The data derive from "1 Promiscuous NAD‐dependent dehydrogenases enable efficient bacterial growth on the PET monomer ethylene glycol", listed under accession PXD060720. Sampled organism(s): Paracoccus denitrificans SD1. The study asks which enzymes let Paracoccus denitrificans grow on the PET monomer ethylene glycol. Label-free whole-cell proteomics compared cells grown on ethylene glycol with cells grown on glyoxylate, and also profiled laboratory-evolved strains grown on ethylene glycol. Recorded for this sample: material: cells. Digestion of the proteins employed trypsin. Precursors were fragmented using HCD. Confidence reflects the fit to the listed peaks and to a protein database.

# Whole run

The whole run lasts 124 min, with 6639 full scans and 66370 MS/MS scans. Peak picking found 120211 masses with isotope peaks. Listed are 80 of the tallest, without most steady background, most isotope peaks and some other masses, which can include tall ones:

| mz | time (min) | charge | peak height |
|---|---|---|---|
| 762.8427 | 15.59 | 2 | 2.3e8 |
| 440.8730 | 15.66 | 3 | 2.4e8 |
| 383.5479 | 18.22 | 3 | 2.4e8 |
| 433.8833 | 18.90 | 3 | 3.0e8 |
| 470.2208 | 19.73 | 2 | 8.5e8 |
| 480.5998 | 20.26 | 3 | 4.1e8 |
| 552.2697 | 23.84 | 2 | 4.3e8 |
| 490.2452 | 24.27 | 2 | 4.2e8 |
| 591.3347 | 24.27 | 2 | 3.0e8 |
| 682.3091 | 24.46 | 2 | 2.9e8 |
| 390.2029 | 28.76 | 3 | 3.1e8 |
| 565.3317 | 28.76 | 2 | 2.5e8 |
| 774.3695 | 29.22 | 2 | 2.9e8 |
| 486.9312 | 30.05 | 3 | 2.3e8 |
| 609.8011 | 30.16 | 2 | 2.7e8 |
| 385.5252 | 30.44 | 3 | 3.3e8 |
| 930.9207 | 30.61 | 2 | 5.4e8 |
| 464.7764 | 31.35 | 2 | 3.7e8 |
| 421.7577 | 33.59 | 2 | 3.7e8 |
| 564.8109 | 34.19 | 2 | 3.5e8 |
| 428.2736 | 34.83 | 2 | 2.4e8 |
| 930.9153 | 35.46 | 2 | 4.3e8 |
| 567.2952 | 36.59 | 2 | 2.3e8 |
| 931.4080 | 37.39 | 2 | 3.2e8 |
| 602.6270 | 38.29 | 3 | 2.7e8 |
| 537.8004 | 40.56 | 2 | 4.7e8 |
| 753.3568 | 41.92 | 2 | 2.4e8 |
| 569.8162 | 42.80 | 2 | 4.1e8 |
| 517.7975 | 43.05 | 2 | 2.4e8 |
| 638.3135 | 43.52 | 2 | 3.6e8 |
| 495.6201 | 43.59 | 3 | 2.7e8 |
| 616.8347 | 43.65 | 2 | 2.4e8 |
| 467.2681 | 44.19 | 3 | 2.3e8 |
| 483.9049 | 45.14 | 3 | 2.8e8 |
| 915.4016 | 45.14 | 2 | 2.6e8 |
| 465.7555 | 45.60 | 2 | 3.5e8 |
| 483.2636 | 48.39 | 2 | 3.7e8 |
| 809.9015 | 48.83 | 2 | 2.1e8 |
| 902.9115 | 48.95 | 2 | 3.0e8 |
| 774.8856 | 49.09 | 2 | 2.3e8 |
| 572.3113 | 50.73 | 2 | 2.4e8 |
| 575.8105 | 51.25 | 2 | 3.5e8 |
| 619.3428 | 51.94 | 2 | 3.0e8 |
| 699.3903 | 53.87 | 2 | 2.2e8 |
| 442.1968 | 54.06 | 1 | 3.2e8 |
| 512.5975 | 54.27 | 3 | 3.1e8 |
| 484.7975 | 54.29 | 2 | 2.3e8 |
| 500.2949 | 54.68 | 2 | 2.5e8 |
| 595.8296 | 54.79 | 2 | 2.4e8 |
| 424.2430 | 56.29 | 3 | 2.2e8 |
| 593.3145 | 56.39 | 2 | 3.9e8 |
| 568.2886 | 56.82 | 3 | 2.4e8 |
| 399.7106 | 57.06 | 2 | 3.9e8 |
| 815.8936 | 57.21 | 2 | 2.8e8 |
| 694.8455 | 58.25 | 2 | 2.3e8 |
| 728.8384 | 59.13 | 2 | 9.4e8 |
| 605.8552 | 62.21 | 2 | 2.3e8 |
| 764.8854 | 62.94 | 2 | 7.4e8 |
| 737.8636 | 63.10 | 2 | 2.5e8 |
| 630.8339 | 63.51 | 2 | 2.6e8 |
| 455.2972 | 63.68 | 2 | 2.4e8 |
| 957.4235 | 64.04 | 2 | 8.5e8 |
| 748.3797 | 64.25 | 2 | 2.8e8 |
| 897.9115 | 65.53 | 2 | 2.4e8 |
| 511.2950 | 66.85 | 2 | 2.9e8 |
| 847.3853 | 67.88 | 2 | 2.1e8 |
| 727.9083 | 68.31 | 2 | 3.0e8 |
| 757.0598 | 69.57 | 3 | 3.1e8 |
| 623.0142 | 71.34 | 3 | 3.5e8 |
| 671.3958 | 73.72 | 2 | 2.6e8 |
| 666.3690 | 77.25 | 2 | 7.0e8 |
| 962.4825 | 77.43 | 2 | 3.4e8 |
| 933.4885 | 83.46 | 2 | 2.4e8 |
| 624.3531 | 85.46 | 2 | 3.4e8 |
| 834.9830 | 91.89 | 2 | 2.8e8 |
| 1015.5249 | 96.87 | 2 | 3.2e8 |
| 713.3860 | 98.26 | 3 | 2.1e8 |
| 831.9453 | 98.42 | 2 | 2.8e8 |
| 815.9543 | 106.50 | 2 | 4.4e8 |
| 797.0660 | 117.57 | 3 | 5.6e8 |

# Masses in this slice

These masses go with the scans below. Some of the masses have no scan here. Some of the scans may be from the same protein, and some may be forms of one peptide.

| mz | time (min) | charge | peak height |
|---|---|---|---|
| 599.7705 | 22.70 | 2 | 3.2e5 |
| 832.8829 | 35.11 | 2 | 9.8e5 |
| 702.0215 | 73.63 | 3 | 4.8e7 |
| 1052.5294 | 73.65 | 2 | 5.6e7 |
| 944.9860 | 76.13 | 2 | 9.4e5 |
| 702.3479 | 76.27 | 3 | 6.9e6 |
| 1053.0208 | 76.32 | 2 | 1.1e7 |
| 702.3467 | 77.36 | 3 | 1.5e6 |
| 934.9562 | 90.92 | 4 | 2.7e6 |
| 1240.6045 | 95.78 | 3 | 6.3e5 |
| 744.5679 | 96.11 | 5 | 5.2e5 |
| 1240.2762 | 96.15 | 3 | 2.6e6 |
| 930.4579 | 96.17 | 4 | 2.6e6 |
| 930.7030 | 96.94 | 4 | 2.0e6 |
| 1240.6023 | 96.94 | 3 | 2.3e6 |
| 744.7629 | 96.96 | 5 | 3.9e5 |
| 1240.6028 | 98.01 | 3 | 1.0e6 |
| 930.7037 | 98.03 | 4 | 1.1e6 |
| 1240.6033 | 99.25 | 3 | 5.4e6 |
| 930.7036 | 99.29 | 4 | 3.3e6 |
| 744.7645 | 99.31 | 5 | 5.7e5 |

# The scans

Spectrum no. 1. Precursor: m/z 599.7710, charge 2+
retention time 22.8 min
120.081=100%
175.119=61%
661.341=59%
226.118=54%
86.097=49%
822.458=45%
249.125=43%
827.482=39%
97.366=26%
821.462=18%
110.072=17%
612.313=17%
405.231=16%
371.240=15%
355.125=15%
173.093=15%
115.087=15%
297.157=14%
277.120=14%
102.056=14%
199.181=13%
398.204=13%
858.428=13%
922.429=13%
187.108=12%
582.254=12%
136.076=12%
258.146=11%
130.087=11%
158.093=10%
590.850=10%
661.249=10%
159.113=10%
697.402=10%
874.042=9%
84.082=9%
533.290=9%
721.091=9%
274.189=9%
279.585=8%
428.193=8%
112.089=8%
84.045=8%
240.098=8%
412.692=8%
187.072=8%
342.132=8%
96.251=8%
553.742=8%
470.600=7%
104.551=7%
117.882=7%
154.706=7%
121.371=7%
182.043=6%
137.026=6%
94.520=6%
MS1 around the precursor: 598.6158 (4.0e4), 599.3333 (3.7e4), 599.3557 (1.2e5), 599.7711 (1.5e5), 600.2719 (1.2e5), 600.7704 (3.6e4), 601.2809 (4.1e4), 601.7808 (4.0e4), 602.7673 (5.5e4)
Fragment ions:
m/z 175.119: y1 +R
m/z 274.189: y2 +V
m/z 405.231: y3 +M
m/z 533.290: y4 +Q
m/z 922.429: y8
m/z 277.120: b2 +FE
m/z 158.093: y1-NH3
m/z 858.428: y8-CH4SO
m/z 249.125: a2
m/z 84.045: E-H2O immonium
m/z 102.056: E immonium
m/z 112.089: R-NH3 immonium
m/z 120.081: F immonium
Peptide call: FENM[+15.9949]GAQMVR - confident
Protein: Chaperonin GroEL (groEL1, A1B877)

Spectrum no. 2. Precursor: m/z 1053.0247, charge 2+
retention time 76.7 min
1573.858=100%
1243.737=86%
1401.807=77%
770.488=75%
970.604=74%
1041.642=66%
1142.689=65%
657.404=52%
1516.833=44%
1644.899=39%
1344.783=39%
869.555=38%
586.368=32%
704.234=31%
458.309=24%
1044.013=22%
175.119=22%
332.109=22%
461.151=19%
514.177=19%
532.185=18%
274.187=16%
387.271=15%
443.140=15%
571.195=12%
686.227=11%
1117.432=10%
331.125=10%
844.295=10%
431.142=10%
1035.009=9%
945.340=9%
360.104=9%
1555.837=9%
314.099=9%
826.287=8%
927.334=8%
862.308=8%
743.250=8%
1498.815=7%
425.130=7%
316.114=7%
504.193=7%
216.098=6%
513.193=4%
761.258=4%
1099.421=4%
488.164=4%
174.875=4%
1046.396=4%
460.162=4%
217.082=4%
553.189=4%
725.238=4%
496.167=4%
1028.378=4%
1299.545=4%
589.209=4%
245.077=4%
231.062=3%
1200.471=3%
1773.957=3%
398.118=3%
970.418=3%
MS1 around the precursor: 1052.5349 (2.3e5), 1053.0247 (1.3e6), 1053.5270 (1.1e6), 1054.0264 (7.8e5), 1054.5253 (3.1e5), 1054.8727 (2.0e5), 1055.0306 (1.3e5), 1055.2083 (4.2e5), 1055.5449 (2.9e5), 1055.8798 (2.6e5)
Fragment ions:
m/z 175.119: y1 +R
m/z 274.187: y2 +V
m/z 387.271: y3 +I
m/z 458.309: y4 +A
m/z 586.368: y5 +Q
m/z 657.404: y6 +A
m/z 770.488: y7 +L
m/z 869.555: y8 +V
m/z 970.604: y9 +T
m/z 1041.642: y10 +A
m/z 1142.689: y11 +T
m/z 1243.737: y12 +T
m/z 1344.783: y13 +T
m/z 1401.807: y14 +G
m/z 1516.833: y15 +D
m/z 1573.858: y16 +G
m/z 1644.899: y17 +A
m/z 217.082: b2 +TN[+0.9840]
m/z 332.109: b3 +D
m/z 461.151: b4 +E
m/z 532.185: b5 +A
m/z 589.209: b6 +G
m/z 704.234: b7 +D
m/z 761.258: b8 +G
m/z 862.308: b9 +T
m/z 1498.815: y15-H2O
m/z 1555.837: y16-H2O
m/z 314.099: b3-H2O
m/z 443.140: b4-H2O
m/z 514.177: b5-H2O
m/z 571.195: b6-H2O
m/z 686.227: b7-H2O
m/z 743.250: b8-H2O
m/z 844.295: b9-H2O
m/z 945.340: b10-H2O
m/z 1046.396: b11-H2O
m/z 1117.432: b12-H2O
m/z 504.193: a5
m/z 1044.013: parent-H2O²⁺
m/z 231.062: internal-N[+0.9840]D
m/z 245.077: internal-DE
m/z 316.114: internal-DEA
m/z 331.125: internal-GDGT
m/z 360.104: internal-N[+0.9840]DE
m/z 431.142: internal-N[+0.9840]DEA
Peptide call: TN[+0.9840]DEAGDGTTTATVLAQAIVR - confident
Protein: Chaperonin GroEL (groEL1, A1B877)

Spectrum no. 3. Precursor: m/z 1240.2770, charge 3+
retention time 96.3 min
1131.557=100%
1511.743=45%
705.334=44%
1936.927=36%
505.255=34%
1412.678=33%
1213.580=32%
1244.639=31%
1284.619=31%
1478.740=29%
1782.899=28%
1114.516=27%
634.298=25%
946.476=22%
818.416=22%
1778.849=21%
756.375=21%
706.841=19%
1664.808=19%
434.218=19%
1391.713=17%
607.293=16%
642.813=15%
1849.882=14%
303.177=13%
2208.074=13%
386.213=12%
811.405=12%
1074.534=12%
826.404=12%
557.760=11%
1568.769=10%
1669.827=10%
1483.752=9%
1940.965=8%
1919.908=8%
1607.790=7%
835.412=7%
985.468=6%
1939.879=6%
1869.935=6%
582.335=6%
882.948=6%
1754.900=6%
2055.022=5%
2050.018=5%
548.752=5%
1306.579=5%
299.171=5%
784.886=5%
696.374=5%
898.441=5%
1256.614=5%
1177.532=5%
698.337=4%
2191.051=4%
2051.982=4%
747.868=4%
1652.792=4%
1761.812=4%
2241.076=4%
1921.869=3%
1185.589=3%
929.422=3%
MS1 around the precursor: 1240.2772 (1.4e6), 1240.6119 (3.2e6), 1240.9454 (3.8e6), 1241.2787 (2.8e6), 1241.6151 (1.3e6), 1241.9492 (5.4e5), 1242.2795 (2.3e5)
Fragment ions:
m/z 303.177: y2 +QR
m/z 434.218: y3 +M
m/z 505.255: y4 +A
m/z 634.298: y5 +E
m/z 705.334: y6 +A
m/z 818.416: y7 +I
m/z 946.476: y8 +Q
m/z 1074.534: y9 +Q
m/z 1131.557: y10 +G
m/z 1244.639: y11 +I
m/z 1391.713: y12 +F
m/z 1478.740: y13 +S
m/z 1607.790: y14 +E
m/z 1664.808: y15 +G
m/z 1778.849: y16 +N
m/z 1849.882: y17 +A
m/z 1936.927: y18 +S
m/z 2050.018: y19 +I
m/z 2208.074: y21 +GT
m/z 386.213: b4
m/z 582.335: b6 +PV
m/z 696.374: b7 +N
m/z 811.405: b8 +D
m/z 898.441: b9 +S
m/z 985.468: b10 +S
m/z 1114.516: b11 +E
m/z 557.760: b11²⁺
m/z 1213.580: b12 +V
m/z 607.293: b12²⁺
m/z 1284.619: b13 +A
m/z 642.813: b13²⁺
m/z 1412.678: b14 +Q
m/z 706.841: b14²⁺
m/z 1511.743: b15 +V
m/z 756.375: b15²⁺
m/z 1568.769: b16 +G
m/z 784.886: b16²⁺
m/z 1669.827: b17 +T
m/z 835.412: b17²⁺
m/z 1782.899: b18 +I
m/z 1869.935: b19 +S
m/z 1940.965: b20 +A
m/z 2055.022: b21 +N
m/z 2241.076: b23 +GE
m/z 1761.812: y16-NH3
m/z 2191.051: y21-NH3
m/z 548.752: b11-H2O²⁺
m/z 747.868: b15-NH3²⁺
m/z 1652.792: b17-NH3
m/z 826.404: b17-H2O²⁺
m/z 882.948: b18-H2O²⁺
m/z 1185.589: a12
m/z 1483.752: a15
m/z 1754.900: a18
m/z 299.171: internal-VAQ
Peptide call: SAARPVNDSSEVAQVGTISANGESFIGQQIAEAMQR - confident
Protein: Chaperonin GroEL (groEL1, A1B877)

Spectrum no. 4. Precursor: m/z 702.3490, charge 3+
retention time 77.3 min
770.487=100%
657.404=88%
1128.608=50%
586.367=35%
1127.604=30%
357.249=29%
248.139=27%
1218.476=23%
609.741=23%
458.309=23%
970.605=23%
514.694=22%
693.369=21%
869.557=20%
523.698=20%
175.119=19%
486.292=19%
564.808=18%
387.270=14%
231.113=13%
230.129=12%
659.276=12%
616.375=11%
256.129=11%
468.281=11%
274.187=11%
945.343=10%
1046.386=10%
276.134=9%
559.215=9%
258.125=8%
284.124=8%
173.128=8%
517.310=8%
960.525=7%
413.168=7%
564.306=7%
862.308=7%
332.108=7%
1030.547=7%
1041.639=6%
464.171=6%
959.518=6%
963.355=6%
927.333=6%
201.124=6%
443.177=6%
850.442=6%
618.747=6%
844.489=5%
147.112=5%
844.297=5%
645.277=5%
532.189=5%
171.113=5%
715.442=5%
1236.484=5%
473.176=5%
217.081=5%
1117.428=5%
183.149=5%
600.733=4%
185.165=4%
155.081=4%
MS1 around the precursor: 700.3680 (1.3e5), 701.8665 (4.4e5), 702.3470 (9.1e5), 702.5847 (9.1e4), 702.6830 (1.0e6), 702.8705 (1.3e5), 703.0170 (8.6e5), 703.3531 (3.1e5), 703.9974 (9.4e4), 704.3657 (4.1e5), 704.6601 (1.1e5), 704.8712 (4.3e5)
Same neutral mass as scan 2, in a different charge state. Recurring here: that scan's y3, y4, y5, y6, y7, y8, y9 and y10.
Fragment ions:
m/z 175.119: y1 +R
m/z 274.187: y2 +V
m/z 387.270: y3 +I
m/z 458.309: y4 +A
m/z 586.367: y5 +Q
m/z 657.404: y6 +A
m/z 770.487: y7 +L
m/z 869.557: y8 +V
m/z 970.605: y9 +T
m/z 1041.639: y10 +A
m/z 217.081: b2 +TN[+0.9840]
m/z 332.108: b3 +D
m/z 532.189: b5 +EA
m/z 862.308: b9
m/z 963.355: b10 +T
m/z 1236.484: b13 +TAT
m/z 844.297: b9-H2O
m/z 945.343: b10-H2O
m/z 1046.386: b11-H2O
m/z 1117.428: b12-H2O
m/z 1218.476: b13-H2O
m/z 173.128: internal-TV-CO
m/z 201.124: internal-TV
Peptide call: TN[+0.9840]DEAGDGTTTATVLAQAIVR - confident
Protein: Chaperonin GroEL (groEL1, A1B877)

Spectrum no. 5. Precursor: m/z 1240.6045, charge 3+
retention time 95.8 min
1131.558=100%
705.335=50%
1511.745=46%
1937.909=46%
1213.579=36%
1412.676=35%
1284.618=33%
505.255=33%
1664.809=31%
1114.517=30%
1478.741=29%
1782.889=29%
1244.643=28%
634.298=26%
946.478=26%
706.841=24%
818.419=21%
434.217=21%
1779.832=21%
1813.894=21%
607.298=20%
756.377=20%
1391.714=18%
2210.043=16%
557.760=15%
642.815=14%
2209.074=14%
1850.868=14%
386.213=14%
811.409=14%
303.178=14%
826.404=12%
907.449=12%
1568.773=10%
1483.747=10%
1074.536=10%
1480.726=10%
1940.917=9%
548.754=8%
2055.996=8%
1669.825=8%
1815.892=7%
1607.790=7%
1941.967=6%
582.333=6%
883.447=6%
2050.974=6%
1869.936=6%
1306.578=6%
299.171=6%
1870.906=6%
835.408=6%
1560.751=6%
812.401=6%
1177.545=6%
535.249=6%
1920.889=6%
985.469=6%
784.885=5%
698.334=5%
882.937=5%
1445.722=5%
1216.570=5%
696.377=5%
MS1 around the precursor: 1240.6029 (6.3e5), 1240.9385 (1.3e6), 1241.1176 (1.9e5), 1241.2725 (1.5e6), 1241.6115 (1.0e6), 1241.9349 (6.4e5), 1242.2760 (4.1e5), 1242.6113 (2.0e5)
Against scan 3, this peptide measures about 0.98 Da heavier. The peaks in common include scan 3's y8, y9, y10, y11, y12, y13, y14 and y15. Moved by the same mass: that scan's b21 to 2055.996, y16 to 1779.832, y17 to 1850.868, y18 to 1937.909, y19 to 2050.974.
Fragment ions:
m/z 303.178: y2 +QR
m/z 434.217: y3 +M
m/z 505.255: y4 +A
m/z 634.298: y5 +E
m/z 705.335: y6 +A
m/z 818.419: y7 +I
m/z 946.478: y8 +Q
m/z 1074.536: y9 +Q
m/z 1131.558: y10 +G
m/z 1244.643: y11 +I
m/z 1391.714: y12 +F
m/z 1478.741: y13 +S
m/z 1607.790: y14 +E
m/z 1664.809: y15 +G
m/z 1779.832: y16 +N[+0.9840]
m/z 1850.868: y17 +A
m/z 1937.909: y18 +S
m/z 2050.974: y19 +I
m/z 2209.074: y21 +GT
m/z 386.213: b4
m/z 582.333: b6 +PV
m/z 696.377: b7 +N
m/z 811.409: b8 +D
m/z 985.469: b10 +SS
m/z 1114.517: b11 +E
m/z 557.760: b11²⁺
m/z 1213.579: b12 +V
m/z 607.298: b12²⁺
m/z 1284.618: b13 +A
m/z 642.815: b13²⁺
m/z 1412.676: b14 +Q
m/z 706.841: b14²⁺
m/z 1511.745: b15 +V
m/z 756.377: b15²⁺
m/z 1568.773: b16 +G
m/z 784.885: b16²⁺
m/z 1669.825: b17 +T
m/z 835.408: b17²⁺
m/z 1782.889: b18 +I
m/z 1869.936: b19 +S
m/z 2055.996: b21 +AN[+0.9840]
m/z 1920.889: y18-NH3
m/z 548.754: b11-H2O²⁺
m/z 698.334: b14-NH3²⁺
m/z 826.404: b17-H2O²⁺
m/z 883.447: b18-NH3²⁺
m/z 1483.747: a15
m/z 299.171: internal-VAQ
Peptide call: SAARPVNDSSEVAQVGTISAN[+0.9840]GESFIGQQIAEAMQR - confident
Protein: Chaperonin GroEL (groEL1, A1B877)

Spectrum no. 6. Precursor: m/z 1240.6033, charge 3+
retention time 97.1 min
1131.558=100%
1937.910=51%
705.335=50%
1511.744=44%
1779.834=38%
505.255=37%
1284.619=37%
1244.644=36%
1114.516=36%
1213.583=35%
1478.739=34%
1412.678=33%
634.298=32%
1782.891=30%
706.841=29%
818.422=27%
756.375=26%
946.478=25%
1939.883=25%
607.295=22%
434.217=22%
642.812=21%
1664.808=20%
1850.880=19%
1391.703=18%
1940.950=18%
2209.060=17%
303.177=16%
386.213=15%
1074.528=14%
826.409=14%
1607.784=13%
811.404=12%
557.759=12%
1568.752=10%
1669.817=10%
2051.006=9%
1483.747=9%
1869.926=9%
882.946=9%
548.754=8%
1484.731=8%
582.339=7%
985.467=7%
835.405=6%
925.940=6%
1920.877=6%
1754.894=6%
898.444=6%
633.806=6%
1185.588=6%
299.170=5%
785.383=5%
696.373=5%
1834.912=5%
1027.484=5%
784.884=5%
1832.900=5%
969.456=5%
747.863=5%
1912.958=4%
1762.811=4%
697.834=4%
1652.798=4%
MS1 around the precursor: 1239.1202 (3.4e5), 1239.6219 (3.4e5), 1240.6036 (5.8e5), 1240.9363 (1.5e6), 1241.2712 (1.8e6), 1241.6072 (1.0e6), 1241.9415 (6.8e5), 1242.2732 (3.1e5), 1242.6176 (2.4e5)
The same precursor as scan 5. Shared peaks include that scan's y13, y14, y15, y16, y17, y18, y19 and y21.
Fragment ions:
m/z 303.177: y2 +QR
m/z 434.217: y3 +M
m/z 505.255: y4 +A
m/z 634.298: y5 +E
m/z 705.335: y6 +A
m/z 818.422: y7 +I
m/z 946.478: y8 +Q
m/z 1074.528: y9 +Q
m/z 1131.558: y10 +G
m/z 1244.644: y11 +I
m/z 1391.703: y12 +F
m/z 1478.739: y13 +S
m/z 1607.784: y14 +E
m/z 1664.808: y15 +G
m/z 1779.834: y16 +N[+0.9840]
m/z 1850.880: y17 +A
m/z 925.940: y17²⁺
m/z 1937.910: y18 +S
m/z 969.456: y18²⁺
m/z 2051.006: y19 +I
m/z 2209.060: y21 +GT
m/z 386.213: b4
m/z 582.339: b6 +PV
m/z 696.373: b7 +N
m/z 811.404: b8 +D
m/z 898.444: b9 +S
m/z 985.467: b10 +S
m/z 1114.516: b11 +E
m/z 557.759: b11²⁺
m/z 1213.583: b12 +V
m/z 607.295: b12²⁺
m/z 1284.619: b13 +A
m/z 642.812: b13²⁺
m/z 1412.678: b14 +Q
m/z 706.841: b14²⁺
m/z 1511.744: b15 +V
m/z 756.375: b15²⁺
m/z 1568.752: b16 +G
m/z 784.884: b16²⁺
m/z 1669.817: b17 +T
m/z 835.405: b17²⁺
m/z 1782.891: b18 +I
m/z 1869.926: b19 +S
m/z 1940.950: b20 +A
m/z 1762.811: y16-NH3
m/z 1920.877: y18-NH3
m/z 548.754: b11-H2O²⁺
m/z 633.806: b13-H2O²⁺
m/z 697.834: b14-H2O²⁺
m/z 747.863: b15-NH3²⁺
m/z 1652.798: b17-NH3
m/z 826.409: b17-H2O²⁺
m/z 882.946: b18-H2O²⁺
m/z 1185.588: a12
m/z 1483.747: a15
m/z 1754.894: a18
m/z 299.170: internal-VAQ
m/z 785.383: b16²⁺+i
Peptide call: SAARPVNDSSEVAQVGTISAN[+0.9840]GESFIGQQIAEAMQR - confident
Protein: Chaperonin GroEL (groEL1, A1B877)

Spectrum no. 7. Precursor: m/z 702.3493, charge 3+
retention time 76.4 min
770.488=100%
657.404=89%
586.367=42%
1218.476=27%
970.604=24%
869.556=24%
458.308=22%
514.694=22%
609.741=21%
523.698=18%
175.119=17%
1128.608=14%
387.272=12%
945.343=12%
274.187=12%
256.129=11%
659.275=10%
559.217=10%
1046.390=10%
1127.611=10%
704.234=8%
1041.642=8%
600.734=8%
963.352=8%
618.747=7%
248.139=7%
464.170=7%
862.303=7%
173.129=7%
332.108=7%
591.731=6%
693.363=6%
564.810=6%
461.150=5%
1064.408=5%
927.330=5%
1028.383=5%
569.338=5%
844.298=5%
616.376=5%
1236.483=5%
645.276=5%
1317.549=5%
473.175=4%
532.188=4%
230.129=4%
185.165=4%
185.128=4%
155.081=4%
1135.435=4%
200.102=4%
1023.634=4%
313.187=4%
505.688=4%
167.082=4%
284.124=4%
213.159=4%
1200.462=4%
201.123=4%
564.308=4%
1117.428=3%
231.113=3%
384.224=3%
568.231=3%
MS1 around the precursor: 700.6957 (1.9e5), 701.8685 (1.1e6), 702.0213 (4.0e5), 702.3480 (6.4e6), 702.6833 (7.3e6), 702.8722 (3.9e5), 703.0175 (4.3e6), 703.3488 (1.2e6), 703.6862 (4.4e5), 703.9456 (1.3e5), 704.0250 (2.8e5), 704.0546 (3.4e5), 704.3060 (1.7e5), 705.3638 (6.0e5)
Same precursor as scan 4. Recurring here: scan 4's y3, y4, y5, y6, y7, y8, y9 and y10.
Fragment ions:
m/z 175.119: y1 +R
m/z 274.187: y2 +V
m/z 387.272: y3 +I
m/z 458.308: y4 +A
m/z 586.367: y5 +Q
m/z 657.404: y6 +A
m/z 770.488: y7 +L
m/z 869.556: y8 +V
m/z 970.604: y9 +T
m/z 1041.642: y10 +A
m/z 332.108: b3 +TN[+0.9840]D
m/z 461.150: b4 +E
m/z 532.188: b5 +A
m/z 704.234: b7 +GD
m/z 862.303: b9 +GT
m/z 963.352: b10 +T
m/z 1064.408: b11 +T
m/z 1135.435: b12 +A
m/z 1236.483: b13 +T
m/z 569.338: y5-NH3
m/z 1023.634: y10-H2O
m/z 844.298: b9-H2O
m/z 945.343: b10-H2O
m/z 1046.390: b11-H2O
m/z 1117.428: b12-H2O
m/z 1218.476: b13-H2O
m/z 1317.549: b14-H2O
m/z 173.129: internal-TV-CO
m/z 185.128: internal-LA
m/z 185.165: internal-VL-CO
m/z 200.102: internal-AQ
m/z 201.123: internal-TV
m/z 213.159: internal-VL
m/z 313.187: internal-LAQ
m/z 384.224: internal-LAQA
Peptide call: TN[+0.9840]DEAGDGTTTATVLAQAIVR - fairly confident
Protein: Chaperonin GroEL (groEL1, A1B877)

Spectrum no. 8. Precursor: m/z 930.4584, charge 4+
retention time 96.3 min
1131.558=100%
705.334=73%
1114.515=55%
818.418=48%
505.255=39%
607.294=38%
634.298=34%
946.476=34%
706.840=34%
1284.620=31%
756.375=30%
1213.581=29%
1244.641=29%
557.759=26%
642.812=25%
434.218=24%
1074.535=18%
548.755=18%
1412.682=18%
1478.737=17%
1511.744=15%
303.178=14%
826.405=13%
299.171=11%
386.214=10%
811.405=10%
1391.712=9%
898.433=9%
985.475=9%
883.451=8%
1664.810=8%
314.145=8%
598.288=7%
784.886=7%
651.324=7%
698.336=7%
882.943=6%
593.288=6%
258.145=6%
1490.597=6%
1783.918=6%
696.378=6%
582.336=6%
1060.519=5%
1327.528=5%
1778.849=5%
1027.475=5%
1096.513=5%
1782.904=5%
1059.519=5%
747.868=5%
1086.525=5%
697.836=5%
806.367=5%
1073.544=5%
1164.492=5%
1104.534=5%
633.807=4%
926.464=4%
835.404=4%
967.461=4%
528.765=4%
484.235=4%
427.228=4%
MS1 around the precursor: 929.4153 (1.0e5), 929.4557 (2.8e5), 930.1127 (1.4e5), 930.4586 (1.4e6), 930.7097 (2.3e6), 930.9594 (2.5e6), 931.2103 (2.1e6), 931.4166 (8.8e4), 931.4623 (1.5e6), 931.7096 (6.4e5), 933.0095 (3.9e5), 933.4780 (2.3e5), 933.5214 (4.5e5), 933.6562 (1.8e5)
The same neutral mass as scan 3, in a different charge state and at about the same time. Recurring here: scan 3's y8, y9, y10, y11, y12, y13, y15 and y16.
Fragment ions:
m/z 303.178: y2 +QR
m/z 434.218: y3 +M
m/z 505.255: y4 +A
m/z 634.298: y5 +E
m/z 705.334: y6 +A
m/z 818.418: y7 +I
m/z 946.476: y8 +Q
m/z 1074.535: y9 +Q
m/z 1131.558: y10 +G
m/z 1244.641: y11 +I
m/z 1391.712: y12 +F
m/z 1478.737: y13 +S
m/z 1664.810: y15 +GE
m/z 1778.849: y16 +N
m/z 1104.534: y21²⁺
m/z 386.214: b4
m/z 582.336: b6 +PV
m/z 696.378: b7 +N
m/z 811.405: b8 +D
m/z 898.433: b9 +S
m/z 985.475: b10 +S
m/z 1114.515: b11 +E
m/z 557.759: b11²⁺
m/z 1213.581: b12 +V
m/z 607.294: b12²⁺
m/z 1284.620: b13 +A
m/z 642.812: b13²⁺
m/z 1412.682: b14 +Q
m/z 706.840: b14²⁺
m/z 1511.744: b15 +V
m/z 756.375: b15²⁺
m/z 784.886: b16²⁺ +G
m/z 835.404: b17²⁺ +T
m/z 1782.904: b18 +I
m/z 528.765: y9-H2O²⁺
m/z 967.461: b10-H2O
m/z 484.235: b10-H2O²⁺
m/z 548.755: b11-H2O²⁺
m/z 598.288: b12-H2O²⁺
m/z 633.807: b13-H2O²⁺
m/z 697.836: b14-H2O²⁺
m/z 747.868: b15-NH3²⁺
m/z 826.405: b17-H2O²⁺
m/z 882.943: b18-H2O²⁺
m/z 926.464: b19-H2O²⁺
m/z 258.145: internal-VGT
m/z 299.171: internal-VAQ
m/z 314.145: internal-GQQ
m/z 427.228: internal-IGQQ
m/z 698.336: b14-H2O²⁺+i
m/z 883.451: b18-H2O²⁺+i
m/z 1783.918: b18+i
Peptide call: SAARPVNDSSEVAQVGTISANGESFIGQQIAEAMQR - confident
Protein: Chaperonin GroEL (groEL1, A1B877)

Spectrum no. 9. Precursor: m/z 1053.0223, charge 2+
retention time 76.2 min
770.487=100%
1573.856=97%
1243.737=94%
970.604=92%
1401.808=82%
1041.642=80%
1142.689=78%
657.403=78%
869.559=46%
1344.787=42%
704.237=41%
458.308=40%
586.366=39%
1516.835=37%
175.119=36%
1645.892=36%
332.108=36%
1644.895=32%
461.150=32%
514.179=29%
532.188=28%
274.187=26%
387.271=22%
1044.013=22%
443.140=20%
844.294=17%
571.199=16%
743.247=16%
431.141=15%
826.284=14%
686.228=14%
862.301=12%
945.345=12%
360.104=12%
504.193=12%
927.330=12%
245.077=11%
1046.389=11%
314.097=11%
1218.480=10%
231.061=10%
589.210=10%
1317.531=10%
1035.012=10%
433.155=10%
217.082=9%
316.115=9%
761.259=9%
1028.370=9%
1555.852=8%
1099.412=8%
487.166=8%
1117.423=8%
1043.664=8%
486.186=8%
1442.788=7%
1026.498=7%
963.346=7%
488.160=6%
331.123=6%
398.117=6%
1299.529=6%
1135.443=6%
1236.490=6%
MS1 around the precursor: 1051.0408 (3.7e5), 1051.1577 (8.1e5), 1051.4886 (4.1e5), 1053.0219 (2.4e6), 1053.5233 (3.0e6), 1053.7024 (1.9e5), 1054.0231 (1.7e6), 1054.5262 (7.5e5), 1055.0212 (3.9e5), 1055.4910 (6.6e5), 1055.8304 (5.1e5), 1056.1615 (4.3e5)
The same neutral mass as scan 7, in a different charge state and at about the same time. The peaks in common include that scan's y3, y4, y5, y6, y7, y8, y9 and y10.
Fragment ions:
m/z 175.119: y1 +R
m/z 274.187: y2 +V
m/z 387.271: y3 +I
m/z 458.308: y4 +A
m/z 586.366: y5 +Q
m/z 657.403: y6 +A
m/z 770.487: y7 +L
m/z 869.559: y8 +V
m/z 970.604: y9 +T
m/z 1041.642: y10 +A
m/z 1142.689: y11 +T
m/z 1243.737: y12 +T
m/z 1344.787: y13 +T
m/z 1401.808: y14 +G
m/z 1516.835: y15 +D
m/z 1573.856: y16 +G
m/z 1644.895: y17 +A
m/z 217.082: b2 +TN[+0.9840]
m/z 332.108: b3 +D
m/z 461.150: b4 +E
m/z 532.188: b5 +A
m/z 589.210: b6 +G
m/z 704.237: b7 +D
m/z 761.259: b8 +G
m/z 862.301: b9 +T
m/z 963.346: b10 +T
m/z 1135.443: b12 +TA
m/z 1236.490: b13 +T
m/z 1555.852: y16-H2O
m/z 314.097: b3-H2O
m/z 443.140: b4-H2O
m/z 514.179: b5-H2O
m/z 571.199: b6-H2O
m/z 686.228: b7-H2O
m/z 743.247: b8-H2O
m/z 844.294: b9-H2O
m/z 945.345: b10-H2O
m/z 1046.389: b11-H2O
m/z 1117.423: b12-H2O
m/z 1218.480: b13-H2O
m/z 433.155: a4
m/z 504.193: a5
m/z 1044.013: parent-H2O²⁺
m/z 231.061: internal-N[+0.9840]D
m/z 245.077: internal-DE
m/z 316.115: internal-DEA
m/z 331.123: internal-GDGT
m/z 360.104: internal-N[+0.9840]DE
m/z 431.141: internal-N[+0.9840]DEA
m/z 1645.892: y17+i
Peptide call: TN[+0.9840]DEAGDGTTTATVLAQAIVR - confident
Protein: Chaperonin GroEL (groEL1, A1B877)

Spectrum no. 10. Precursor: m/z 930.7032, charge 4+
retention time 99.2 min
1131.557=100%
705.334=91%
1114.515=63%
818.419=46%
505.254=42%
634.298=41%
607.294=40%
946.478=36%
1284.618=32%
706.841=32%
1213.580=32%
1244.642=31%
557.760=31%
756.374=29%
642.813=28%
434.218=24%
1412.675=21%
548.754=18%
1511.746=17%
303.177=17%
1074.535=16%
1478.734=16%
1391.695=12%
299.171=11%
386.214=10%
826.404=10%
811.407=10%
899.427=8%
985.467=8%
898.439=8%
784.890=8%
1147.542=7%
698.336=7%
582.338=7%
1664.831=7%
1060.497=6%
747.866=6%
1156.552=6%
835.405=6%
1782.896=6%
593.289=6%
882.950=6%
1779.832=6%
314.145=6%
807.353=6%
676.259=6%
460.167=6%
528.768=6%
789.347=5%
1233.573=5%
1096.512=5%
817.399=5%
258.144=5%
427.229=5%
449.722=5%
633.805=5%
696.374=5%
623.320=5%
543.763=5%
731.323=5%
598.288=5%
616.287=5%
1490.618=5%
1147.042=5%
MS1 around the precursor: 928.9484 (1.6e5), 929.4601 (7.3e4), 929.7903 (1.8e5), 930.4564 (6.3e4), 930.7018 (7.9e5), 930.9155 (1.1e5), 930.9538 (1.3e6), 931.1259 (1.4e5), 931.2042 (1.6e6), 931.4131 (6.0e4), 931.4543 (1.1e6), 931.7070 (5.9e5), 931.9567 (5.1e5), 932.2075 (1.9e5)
Same neutral mass as scan 6, in a different charge state, but 2 min later. Shared peaks include scan 6's y6, y7, y8, y9, y10, y11, y13 and y16.
Fragment ions:
m/z 303.177: y2 +QR
m/z 434.218: y3 +M
m/z 505.254: y4 +A
m/z 634.298: y5 +E
m/z 705.334: y6 +A
m/z 818.419: y7 +I
m/z 946.478: y8 +Q
m/z 1074.535: y9 +Q
m/z 1131.557: y10 +G
m/z 1244.642: y11 +I
m/z 1478.734: y13 +SF
m/z 1779.832: y16 +N[+0.9840]GE
m/z 386.214: b4
m/z 582.338: b6 +PV
m/z 696.374: b7 +N
m/z 811.407: b8 +D
m/z 898.439: b9 +S
m/z 449.722: b9²⁺
m/z 985.467: b10 +S
m/z 1114.515: b11 +E
m/z 557.760: b11²⁺
m/z 1213.580: b12 +V
m/z 607.294: b12²⁺
m/z 1284.618: b13 +A
m/z 642.813: b13²⁺
m/z 1412.675: b14 +Q
m/z 706.841: b14²⁺
m/z 1511.746: b15 +V
m/z 756.374: b15²⁺
m/z 784.890: b16²⁺ +G
m/z 835.405: b17²⁺ +T
m/z 1782.896: b18 +I
m/z 616.287: y5-H2O
m/z 528.768: y9-H2O²⁺
m/z 548.754: b11-H2O²⁺
m/z 598.288: b12-H2O²⁺
m/z 633.805: b13-H2O²⁺
m/z 747.866: b15-NH3²⁺
m/z 826.404: b17-H2O²⁺
m/z 882.950: b18-H2O²⁺
m/z 258.144: internal-VGT
m/z 299.171: internal-VAQ
m/z 314.145: internal-GQQ
m/z 427.229: internal-IGQQ
Peptide call: SAARPVNDSSEVAQVGTISAN[+0.9840]GESFIGQQIAEAMQR - fairly confident
Protein: Chaperonin GroEL (groEL1, A1B877)

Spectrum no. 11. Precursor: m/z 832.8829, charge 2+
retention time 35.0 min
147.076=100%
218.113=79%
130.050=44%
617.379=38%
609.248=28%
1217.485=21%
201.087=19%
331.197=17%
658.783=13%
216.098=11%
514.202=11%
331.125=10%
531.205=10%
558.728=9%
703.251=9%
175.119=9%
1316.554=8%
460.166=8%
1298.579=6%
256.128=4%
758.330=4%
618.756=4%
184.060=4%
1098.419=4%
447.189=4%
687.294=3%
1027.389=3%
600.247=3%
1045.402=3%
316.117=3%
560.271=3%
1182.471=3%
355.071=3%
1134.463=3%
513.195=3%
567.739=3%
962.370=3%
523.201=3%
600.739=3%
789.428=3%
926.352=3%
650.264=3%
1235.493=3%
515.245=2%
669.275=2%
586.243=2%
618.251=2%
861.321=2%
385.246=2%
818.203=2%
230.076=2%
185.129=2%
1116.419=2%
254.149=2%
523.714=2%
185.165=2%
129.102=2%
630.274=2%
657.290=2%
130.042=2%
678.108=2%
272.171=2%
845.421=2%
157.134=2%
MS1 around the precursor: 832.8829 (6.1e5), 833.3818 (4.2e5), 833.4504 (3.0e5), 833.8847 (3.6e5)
Fragment ions:
m/z 147.076: y1 +Q
m/z 218.113: y2 +A
m/z 331.197: y3 +L
m/z 216.098: b2 +TN
m/z 331.125: b3 +D
m/z 460.166: b4 +E
m/z 531.205: b5 +A
m/z 703.251: b7 +GD
m/z 861.321: b9 +GT
m/z 962.370: b10 +T
m/z 1134.463: b12 +TA
m/z 1235.493: b13 +T
m/z 130.050: y1-NH3
m/z 201.087: y2-NH3
m/z 513.195: b5-H2O
m/z 1045.402: b11-H2O
m/z 1217.485: b13-H2O
m/z 1316.554: b14-H2O
m/z 157.134: internal-LA-CO
m/z 185.129: internal-LA
m/z 230.076: internal-ND
m/z 385.246: internal-ATVL
Peptide call: TNDEAGDGTTTATVLAQ - confident
Protein: Chaperonin GroEL (groEL1, A1B877)

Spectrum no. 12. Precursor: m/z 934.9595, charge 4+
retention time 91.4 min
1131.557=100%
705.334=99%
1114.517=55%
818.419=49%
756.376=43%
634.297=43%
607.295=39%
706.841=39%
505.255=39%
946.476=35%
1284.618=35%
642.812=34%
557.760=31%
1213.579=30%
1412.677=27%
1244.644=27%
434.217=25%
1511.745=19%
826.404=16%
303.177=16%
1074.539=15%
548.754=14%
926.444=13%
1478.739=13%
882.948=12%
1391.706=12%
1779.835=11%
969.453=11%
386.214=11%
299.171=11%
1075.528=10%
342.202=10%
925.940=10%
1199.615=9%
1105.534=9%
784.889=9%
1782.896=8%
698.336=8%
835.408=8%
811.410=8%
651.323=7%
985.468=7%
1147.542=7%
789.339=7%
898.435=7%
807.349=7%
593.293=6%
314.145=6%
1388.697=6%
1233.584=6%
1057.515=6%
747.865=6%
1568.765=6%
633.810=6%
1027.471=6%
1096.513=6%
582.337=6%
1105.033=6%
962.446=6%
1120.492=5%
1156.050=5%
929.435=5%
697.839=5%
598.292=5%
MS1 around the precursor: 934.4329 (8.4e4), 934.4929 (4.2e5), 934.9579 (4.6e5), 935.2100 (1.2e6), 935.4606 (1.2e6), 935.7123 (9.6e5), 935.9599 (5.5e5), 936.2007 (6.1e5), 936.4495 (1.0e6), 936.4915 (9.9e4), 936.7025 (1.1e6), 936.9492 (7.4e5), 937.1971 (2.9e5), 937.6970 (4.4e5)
Fragment ions:
m/z 303.177: y2 +QR
m/z 1147.542: y10
m/z 747.865: y13²⁺ +SFI
m/z 386.214: b4
m/z 582.337: b6 +PV
m/z 811.410: b8 +ND
m/z 898.435: b9 +S
m/z 985.468: b10 +S
m/z 1114.517: b11 +E
m/z 557.760: b11²⁺
m/z 1213.579: b12 +V
m/z 607.295: b12²⁺
m/z 1284.618: b13 +A
m/z 642.812: b13²⁺
m/z 1412.677: b14 +Q
m/z 706.841: b14²⁺
m/z 1511.745: b15 +V
m/z 756.376: b15²⁺
m/z 1568.765: b16 +G
m/z 784.889: b16²⁺
m/z 835.408: b17²⁺ +T
m/z 1782.896: b18 +I
m/z 548.754: b11-H2O²⁺
m/z 598.292: b12-H2O²⁺
m/z 633.810: b13-H2O²⁺
m/z 634.297: b13-NH3²⁺
m/z 697.839: b14-H2O²⁺
m/z 826.404: b17-H2O²⁺
m/z 882.948: b18-H2O²⁺
m/z 1156.050: b24-NH3²⁺
m/z 299.171: internal-VAQ
m/z 314.145: internal-GQQ
m/z 698.336: b14-H2O²⁺+i
Peptide call: SAARPVNDSSEVAQVGTISANGESFIGQQIAEAM[+15.9949]QR at M+2 - leaning; else SAARP[+15.9949]VNDSSEVAQVGTISANGESFIGQQIAEAMQR at M+2 - doubtful
Protein: Chaperonin GroEL (groEL1, A1B877)

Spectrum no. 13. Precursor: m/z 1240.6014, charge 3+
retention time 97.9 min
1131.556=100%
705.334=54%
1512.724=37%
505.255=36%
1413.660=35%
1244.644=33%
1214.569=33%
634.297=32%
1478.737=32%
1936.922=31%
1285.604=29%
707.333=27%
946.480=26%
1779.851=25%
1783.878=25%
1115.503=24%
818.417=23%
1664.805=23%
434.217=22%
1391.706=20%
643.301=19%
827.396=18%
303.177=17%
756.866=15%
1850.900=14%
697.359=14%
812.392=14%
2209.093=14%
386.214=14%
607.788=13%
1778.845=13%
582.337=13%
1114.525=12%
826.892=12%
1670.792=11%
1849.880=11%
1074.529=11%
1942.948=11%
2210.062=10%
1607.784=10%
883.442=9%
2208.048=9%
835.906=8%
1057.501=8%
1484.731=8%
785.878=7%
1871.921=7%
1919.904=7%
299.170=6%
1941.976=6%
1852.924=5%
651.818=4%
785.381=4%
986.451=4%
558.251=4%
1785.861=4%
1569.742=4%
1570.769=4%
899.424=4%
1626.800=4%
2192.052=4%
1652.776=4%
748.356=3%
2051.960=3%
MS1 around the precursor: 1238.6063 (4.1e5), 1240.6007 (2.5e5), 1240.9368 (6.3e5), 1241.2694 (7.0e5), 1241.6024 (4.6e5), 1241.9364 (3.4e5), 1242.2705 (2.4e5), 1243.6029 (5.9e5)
Same neutral mass as scan 10, at another charge. A modification may sit on another residue here, which would move the fragments between the two sites. The peaks in common include that scan's y5, y6, y7, y8, y9, y10, y11 and y13.
Fragment ions:
m/z 303.177: y2 +QR
m/z 434.217: y3 +M
m/z 505.255: y4 +A
m/z 634.297: y5 +E
m/z 705.334: y6 +A
m/z 818.417: y7 +I
m/z 946.480: y8 +Q
m/z 1074.529: y9 +Q
m/z 1131.556: y10 +G
m/z 1244.644: y11 +I
m/z 1391.706: y12 +F
m/z 1478.737: y13 +S
m/z 1607.784: y14 +E
m/z 1664.805: y15 +G
m/z 1778.845: y16 +N
m/z 1849.880: y17 +A
m/z 1936.922: y18 +S
m/z 2208.048: y21 +GTI
m/z 386.214: b4
m/z 582.337: b6 +PV
m/z 697.359: b7 +N[+0.9840]
m/z 812.392: b8 +D
m/z 899.424: b9 +S
m/z 986.451: b10 +S
m/z 1115.503: b11 +E
m/z 558.251: b11²⁺
m/z 1214.569: b12 +V
m/z 607.788: b12²⁺
m/z 1285.604: b13 +A
m/z 643.301: b13²⁺
m/z 1413.660: b14 +Q
m/z 707.333: b14²⁺
m/z 1512.724: b15 +V
m/z 756.866: b15²⁺
m/z 1569.742: b16 +G
m/z 785.381: b16²⁺
m/z 1670.792: b17 +T
m/z 835.906: b17²⁺
m/z 1783.878: b18 +I
m/z 1057.501: y9-NH3
m/z 1114.525: y10-NH3
m/z 1919.904: y18-NH3
m/z 748.356: b15-NH3²⁺
m/z 1652.776: b17-H2O
m/z 826.892: b17-H2O²⁺
m/z 827.396: b17-NH3²⁺
m/z 883.442: b18-H2O²⁺
m/z 1484.731: a15
m/z 299.170: internal-VAQ
m/z 785.878: b16²⁺+i
m/z 1779.851: y16+i
Peptide call: SAARPVN[+0.9840]DSSEVAQVGTISANGESFIGQQIAEAMQR - confident
Protein: Chaperonin GroEL (groEL1, A1B877)

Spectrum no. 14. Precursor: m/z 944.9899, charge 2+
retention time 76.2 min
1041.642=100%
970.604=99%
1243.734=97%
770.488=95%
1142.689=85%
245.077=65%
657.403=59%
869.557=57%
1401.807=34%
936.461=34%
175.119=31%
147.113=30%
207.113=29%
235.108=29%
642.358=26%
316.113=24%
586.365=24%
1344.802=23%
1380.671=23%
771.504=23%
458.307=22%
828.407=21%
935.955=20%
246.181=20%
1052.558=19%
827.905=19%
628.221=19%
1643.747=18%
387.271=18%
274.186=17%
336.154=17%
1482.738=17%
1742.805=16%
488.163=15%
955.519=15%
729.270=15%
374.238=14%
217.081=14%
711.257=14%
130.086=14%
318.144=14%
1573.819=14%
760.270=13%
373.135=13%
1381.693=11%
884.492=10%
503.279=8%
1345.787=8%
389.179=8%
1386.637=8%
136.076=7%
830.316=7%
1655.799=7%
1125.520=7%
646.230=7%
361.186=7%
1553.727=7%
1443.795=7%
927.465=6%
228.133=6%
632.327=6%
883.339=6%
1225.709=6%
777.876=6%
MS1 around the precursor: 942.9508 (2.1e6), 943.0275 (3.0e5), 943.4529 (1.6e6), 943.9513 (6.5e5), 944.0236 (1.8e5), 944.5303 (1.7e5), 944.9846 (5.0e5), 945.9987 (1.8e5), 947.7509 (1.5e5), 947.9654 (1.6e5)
Against scan 4, this peptide measures about 216.06 Da lighter. Shared peaks include that scan's y3, y4, y5, y6, y7, y8, y9 and y10.
Fragment ions:
m/z 175.119: y1 +R
m/z 274.186: y2 +V
m/z 387.271: y3 +I
m/z 458.307: y4 +A
m/z 586.365: y5 +Q
m/z 657.403: y6 +A
m/z 770.488: y7 +L
m/z 869.557: y8 +V
m/z 970.604: y9 +T
m/z 1041.642: y10 +A
m/z 1142.689: y11 +T
m/z 1243.734: y12 +T
m/z 1401.807: y14 +GT
m/z 245.077: b2 +DE
m/z 316.113: b3 +A
m/z 373.135: b4 +G
m/z 488.163: b5 +D
m/z 646.230: b7 +GT
m/z 628.221: b7-H2O
m/z 729.270: b8-H2O
m/z 830.316: b9-H2O
m/z 217.081: a2
Peptide call: DEAGDGTTTATVLAQAIVR - fairly confident
Protein: Chaperonin GroEL (groEL1, A1B877)

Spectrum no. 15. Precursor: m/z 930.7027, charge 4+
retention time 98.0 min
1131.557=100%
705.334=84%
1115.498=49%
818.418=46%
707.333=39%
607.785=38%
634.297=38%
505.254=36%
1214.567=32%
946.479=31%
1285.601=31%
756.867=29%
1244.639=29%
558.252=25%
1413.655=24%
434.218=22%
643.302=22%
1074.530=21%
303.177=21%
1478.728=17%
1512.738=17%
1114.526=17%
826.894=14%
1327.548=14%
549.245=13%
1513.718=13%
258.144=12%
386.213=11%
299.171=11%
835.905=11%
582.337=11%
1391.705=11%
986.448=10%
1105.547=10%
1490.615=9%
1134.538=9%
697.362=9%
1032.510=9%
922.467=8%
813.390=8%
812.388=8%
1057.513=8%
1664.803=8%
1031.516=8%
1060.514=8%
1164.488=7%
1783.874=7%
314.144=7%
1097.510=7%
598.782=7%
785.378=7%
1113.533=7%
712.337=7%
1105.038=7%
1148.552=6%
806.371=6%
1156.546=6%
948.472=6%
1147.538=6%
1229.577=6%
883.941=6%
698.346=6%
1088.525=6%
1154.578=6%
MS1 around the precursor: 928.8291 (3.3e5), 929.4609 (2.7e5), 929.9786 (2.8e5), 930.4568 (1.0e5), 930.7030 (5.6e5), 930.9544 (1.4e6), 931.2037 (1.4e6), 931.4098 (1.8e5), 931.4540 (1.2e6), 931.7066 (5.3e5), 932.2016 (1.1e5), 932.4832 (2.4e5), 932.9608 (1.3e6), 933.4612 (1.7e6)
The same neutral mass as scan 13, at another charge and at about the same time. Shared peaks include scan 13's y7, y8, y9, y10, y11, y12, y13 and y15.
Fragment ions:
m/z 303.177: y2 +QR
m/z 434.218: y3 +M
m/z 505.254: y4 +A
m/z 634.297: y5 +E
m/z 705.334: y6 +A
m/z 818.418: y7 +I
m/z 946.479: y8 +Q
m/z 1074.530: y9 +Q
m/z 1131.557: y10 +G
m/z 1244.639: y11 +I
m/z 1391.705: y12 +F
m/z 1478.728: y13 +S
m/z 1664.803: y15 +GE
m/z 386.213: b4
m/z 582.337: b6 +PV
m/z 697.362: b7 +N[+0.9840]
m/z 812.388: b8 +D
m/z 986.448: b10 +SS
m/z 1115.498: b11 +E
m/z 558.252: b11²⁺
m/z 1214.567: b12 +V
m/z 607.785: b12²⁺
m/z 1285.601: b13 +A
m/z 643.302: b13²⁺
m/z 1413.655: b14 +Q
m/z 707.333: b14²⁺
m/z 1512.738: b15 +V
m/z 756.867: b15²⁺
m/z 785.378: b16²⁺ +G
m/z 835.905: b17²⁺ +T
m/z 1783.874: b18 +I
m/z 1057.513: y9-NH3
m/z 1114.526: y10-NH3
m/z 549.245: b11-H2O²⁺
m/z 598.782: b12-H2O²⁺
m/z 826.894: b17-H2O²⁺
m/z 1229.577: b25-H2O²⁺
m/z 258.144: internal-VGT
m/z 299.171: internal-VAQ
m/z 314.144: internal-GQQ
m/z 813.390: b8+i
Peptide call: SAARPVN[+0.9840]DSSEVAQVGTISANGESFIGQQIAEAMQR - confident
Protein: Chaperonin GroEL (groEL1, A1B877)

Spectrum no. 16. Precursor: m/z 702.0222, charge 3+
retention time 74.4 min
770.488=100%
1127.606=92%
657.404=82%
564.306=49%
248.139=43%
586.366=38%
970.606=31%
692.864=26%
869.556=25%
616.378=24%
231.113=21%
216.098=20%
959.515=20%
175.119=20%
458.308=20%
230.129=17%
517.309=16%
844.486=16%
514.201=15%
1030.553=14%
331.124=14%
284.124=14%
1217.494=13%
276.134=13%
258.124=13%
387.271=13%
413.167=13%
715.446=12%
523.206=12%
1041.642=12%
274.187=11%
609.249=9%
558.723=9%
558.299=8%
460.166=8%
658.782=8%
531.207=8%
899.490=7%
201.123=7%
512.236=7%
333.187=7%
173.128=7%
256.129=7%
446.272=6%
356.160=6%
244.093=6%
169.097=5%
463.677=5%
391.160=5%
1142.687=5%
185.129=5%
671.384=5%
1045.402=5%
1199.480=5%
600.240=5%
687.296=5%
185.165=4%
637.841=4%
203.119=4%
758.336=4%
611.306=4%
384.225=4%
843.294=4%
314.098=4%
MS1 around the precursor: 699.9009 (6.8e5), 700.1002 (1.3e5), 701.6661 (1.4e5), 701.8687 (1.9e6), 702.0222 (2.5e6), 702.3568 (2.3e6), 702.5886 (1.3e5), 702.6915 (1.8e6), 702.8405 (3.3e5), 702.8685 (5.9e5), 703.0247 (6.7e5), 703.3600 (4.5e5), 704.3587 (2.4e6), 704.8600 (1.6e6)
Relative to scan 4, the neutral mass is about 0.98 Da lighter. Recurring here: that scan's y3, y4, y5, y6, y7, y8, y9 and y10. Moved by the same mass: scan 4's b2 to 216.098, b3 to 331.124, b5 to 531.207.
Fragment ions:
m/z 175.119: y1 +R
m/z 274.187: y2 +V
m/z 387.271: y3 +I
m/z 458.308: y4 +A
m/z 586.366: y5 +Q
m/z 657.404: y6 +A
m/z 770.488: y7 +L
m/z 869.556: y8 +V
m/z 970.606: y9 +T
m/z 1041.642: y10 +A
m/z 1142.687: y11 +T
m/z 216.098: b2 +TN
m/z 331.124: b3 +D
m/z 460.166: b4 +E
m/z 531.207: b5 +A
m/z 314.098: b3-NH3
m/z 1045.402: b11-H2O
m/z 1217.494: b13-H2O
m/z 173.128: internal-TV-CO
m/z 185.129: internal-LA
m/z 201.123: internal-TV
m/z 384.225: internal-LAQA
Peptide call: TNDEAGDGTTTATVLAQAIVR - confident
Protein: Chaperonin GroEL (groEL1, A1B877)
Looks chimeric with: NEFLDILPASQR/2 at m/z 701.87, with b2 244.093, b3 391.160, y5 558.299, y6 671.384, y8 899.490

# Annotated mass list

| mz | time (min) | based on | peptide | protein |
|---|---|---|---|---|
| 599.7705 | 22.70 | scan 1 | FENM[+15.9949]GAQMVR | groEL1 |
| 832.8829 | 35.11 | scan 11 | TNDEAGDGTTTATVLAQ | groEL1 |
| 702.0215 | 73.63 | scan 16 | TNDEAGDGTTTATVLAQAIVR | groEL1 |
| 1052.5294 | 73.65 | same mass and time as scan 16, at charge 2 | TNDEAGDGTTTATVLAQAIVR | groEL1 |
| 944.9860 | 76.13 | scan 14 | DEAGDGTTTATVLAQAIVR | groEL1 |
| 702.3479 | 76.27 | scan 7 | TN[+0.9840]DEAGDGTTTATVLAQAIVR | groEL1 |
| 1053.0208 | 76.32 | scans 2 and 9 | TN[+0.9840]DEAGDGTTTATVLAQAIVR | groEL1 |
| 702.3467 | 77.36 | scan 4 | TN[+0.9840]DEAGDGTTTATVLAQAIVR | groEL1 |
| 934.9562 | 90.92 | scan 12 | SAARPVNDSSEVAQVGTISANGESFIGQQIAEAM[+15.9949]QR at M+2 (site uncertain) | groEL1 |
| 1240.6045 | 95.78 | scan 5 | SAARPVNDSSEVAQVGTISAN[+0.9840]GESFIGQQIAEAMQR | groEL1 |
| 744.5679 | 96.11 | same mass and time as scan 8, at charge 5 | SAARPVNDSSEVAQVGTISANGESFIGQQIAEAMQR | groEL1 |
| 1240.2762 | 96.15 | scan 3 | SAARPVNDSSEVAQVGTISANGESFIGQQIAEAMQR | groEL1 |
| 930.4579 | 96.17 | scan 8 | SAARPVNDSSEVAQVGTISANGESFIGQQIAEAMQR | groEL1 |
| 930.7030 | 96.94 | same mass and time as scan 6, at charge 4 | SAARPVNDSSEVAQVGTISAN[+0.9840]GESFIGQQIAEAMQR | groEL1 |
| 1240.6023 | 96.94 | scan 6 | SAARPVNDSSEVAQVGTISAN[+0.9840]GESFIGQQIAEAMQR | groEL1 |
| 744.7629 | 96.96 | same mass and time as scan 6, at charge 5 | SAARPVNDSSEVAQVGTISAN[+0.9840]GESFIGQQIAEAMQR | groEL1 |
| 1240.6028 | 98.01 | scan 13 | SAARPVN[+0.9840]DSSEVAQVGTISANGESFIGQQIAEAMQR | groEL1 |
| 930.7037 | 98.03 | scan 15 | SAARPVN[+0.9840]DSSEVAQVGTISANGESFIGQQIAEAMQR | groEL1 |
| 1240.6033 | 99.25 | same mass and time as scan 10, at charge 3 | SAARPVNDSSEVAQVGTISAN[+0.9840]GESFIGQQIAEAMQR | groEL1 |
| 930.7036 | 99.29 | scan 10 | SAARPVNDSSEVAQVGTISAN[+0.9840]GESFIGQQIAEAMQR | groEL1 |
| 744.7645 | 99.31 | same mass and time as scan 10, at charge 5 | SAARPVNDSSEVAQVGTISAN[+0.9840]GESFIGQQIAEAMQR | groEL1 |

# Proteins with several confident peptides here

- Scans 1, 2, 3, 4, 5, 6, 7, 8, 9, 10, 11, 12, 13, 14, 15 and 16: 5 peptides of Chaperonin GroEL (groEL1, A1B877). These scans cover residues 66-75, 81-101 and 133-168 of its 545 residues.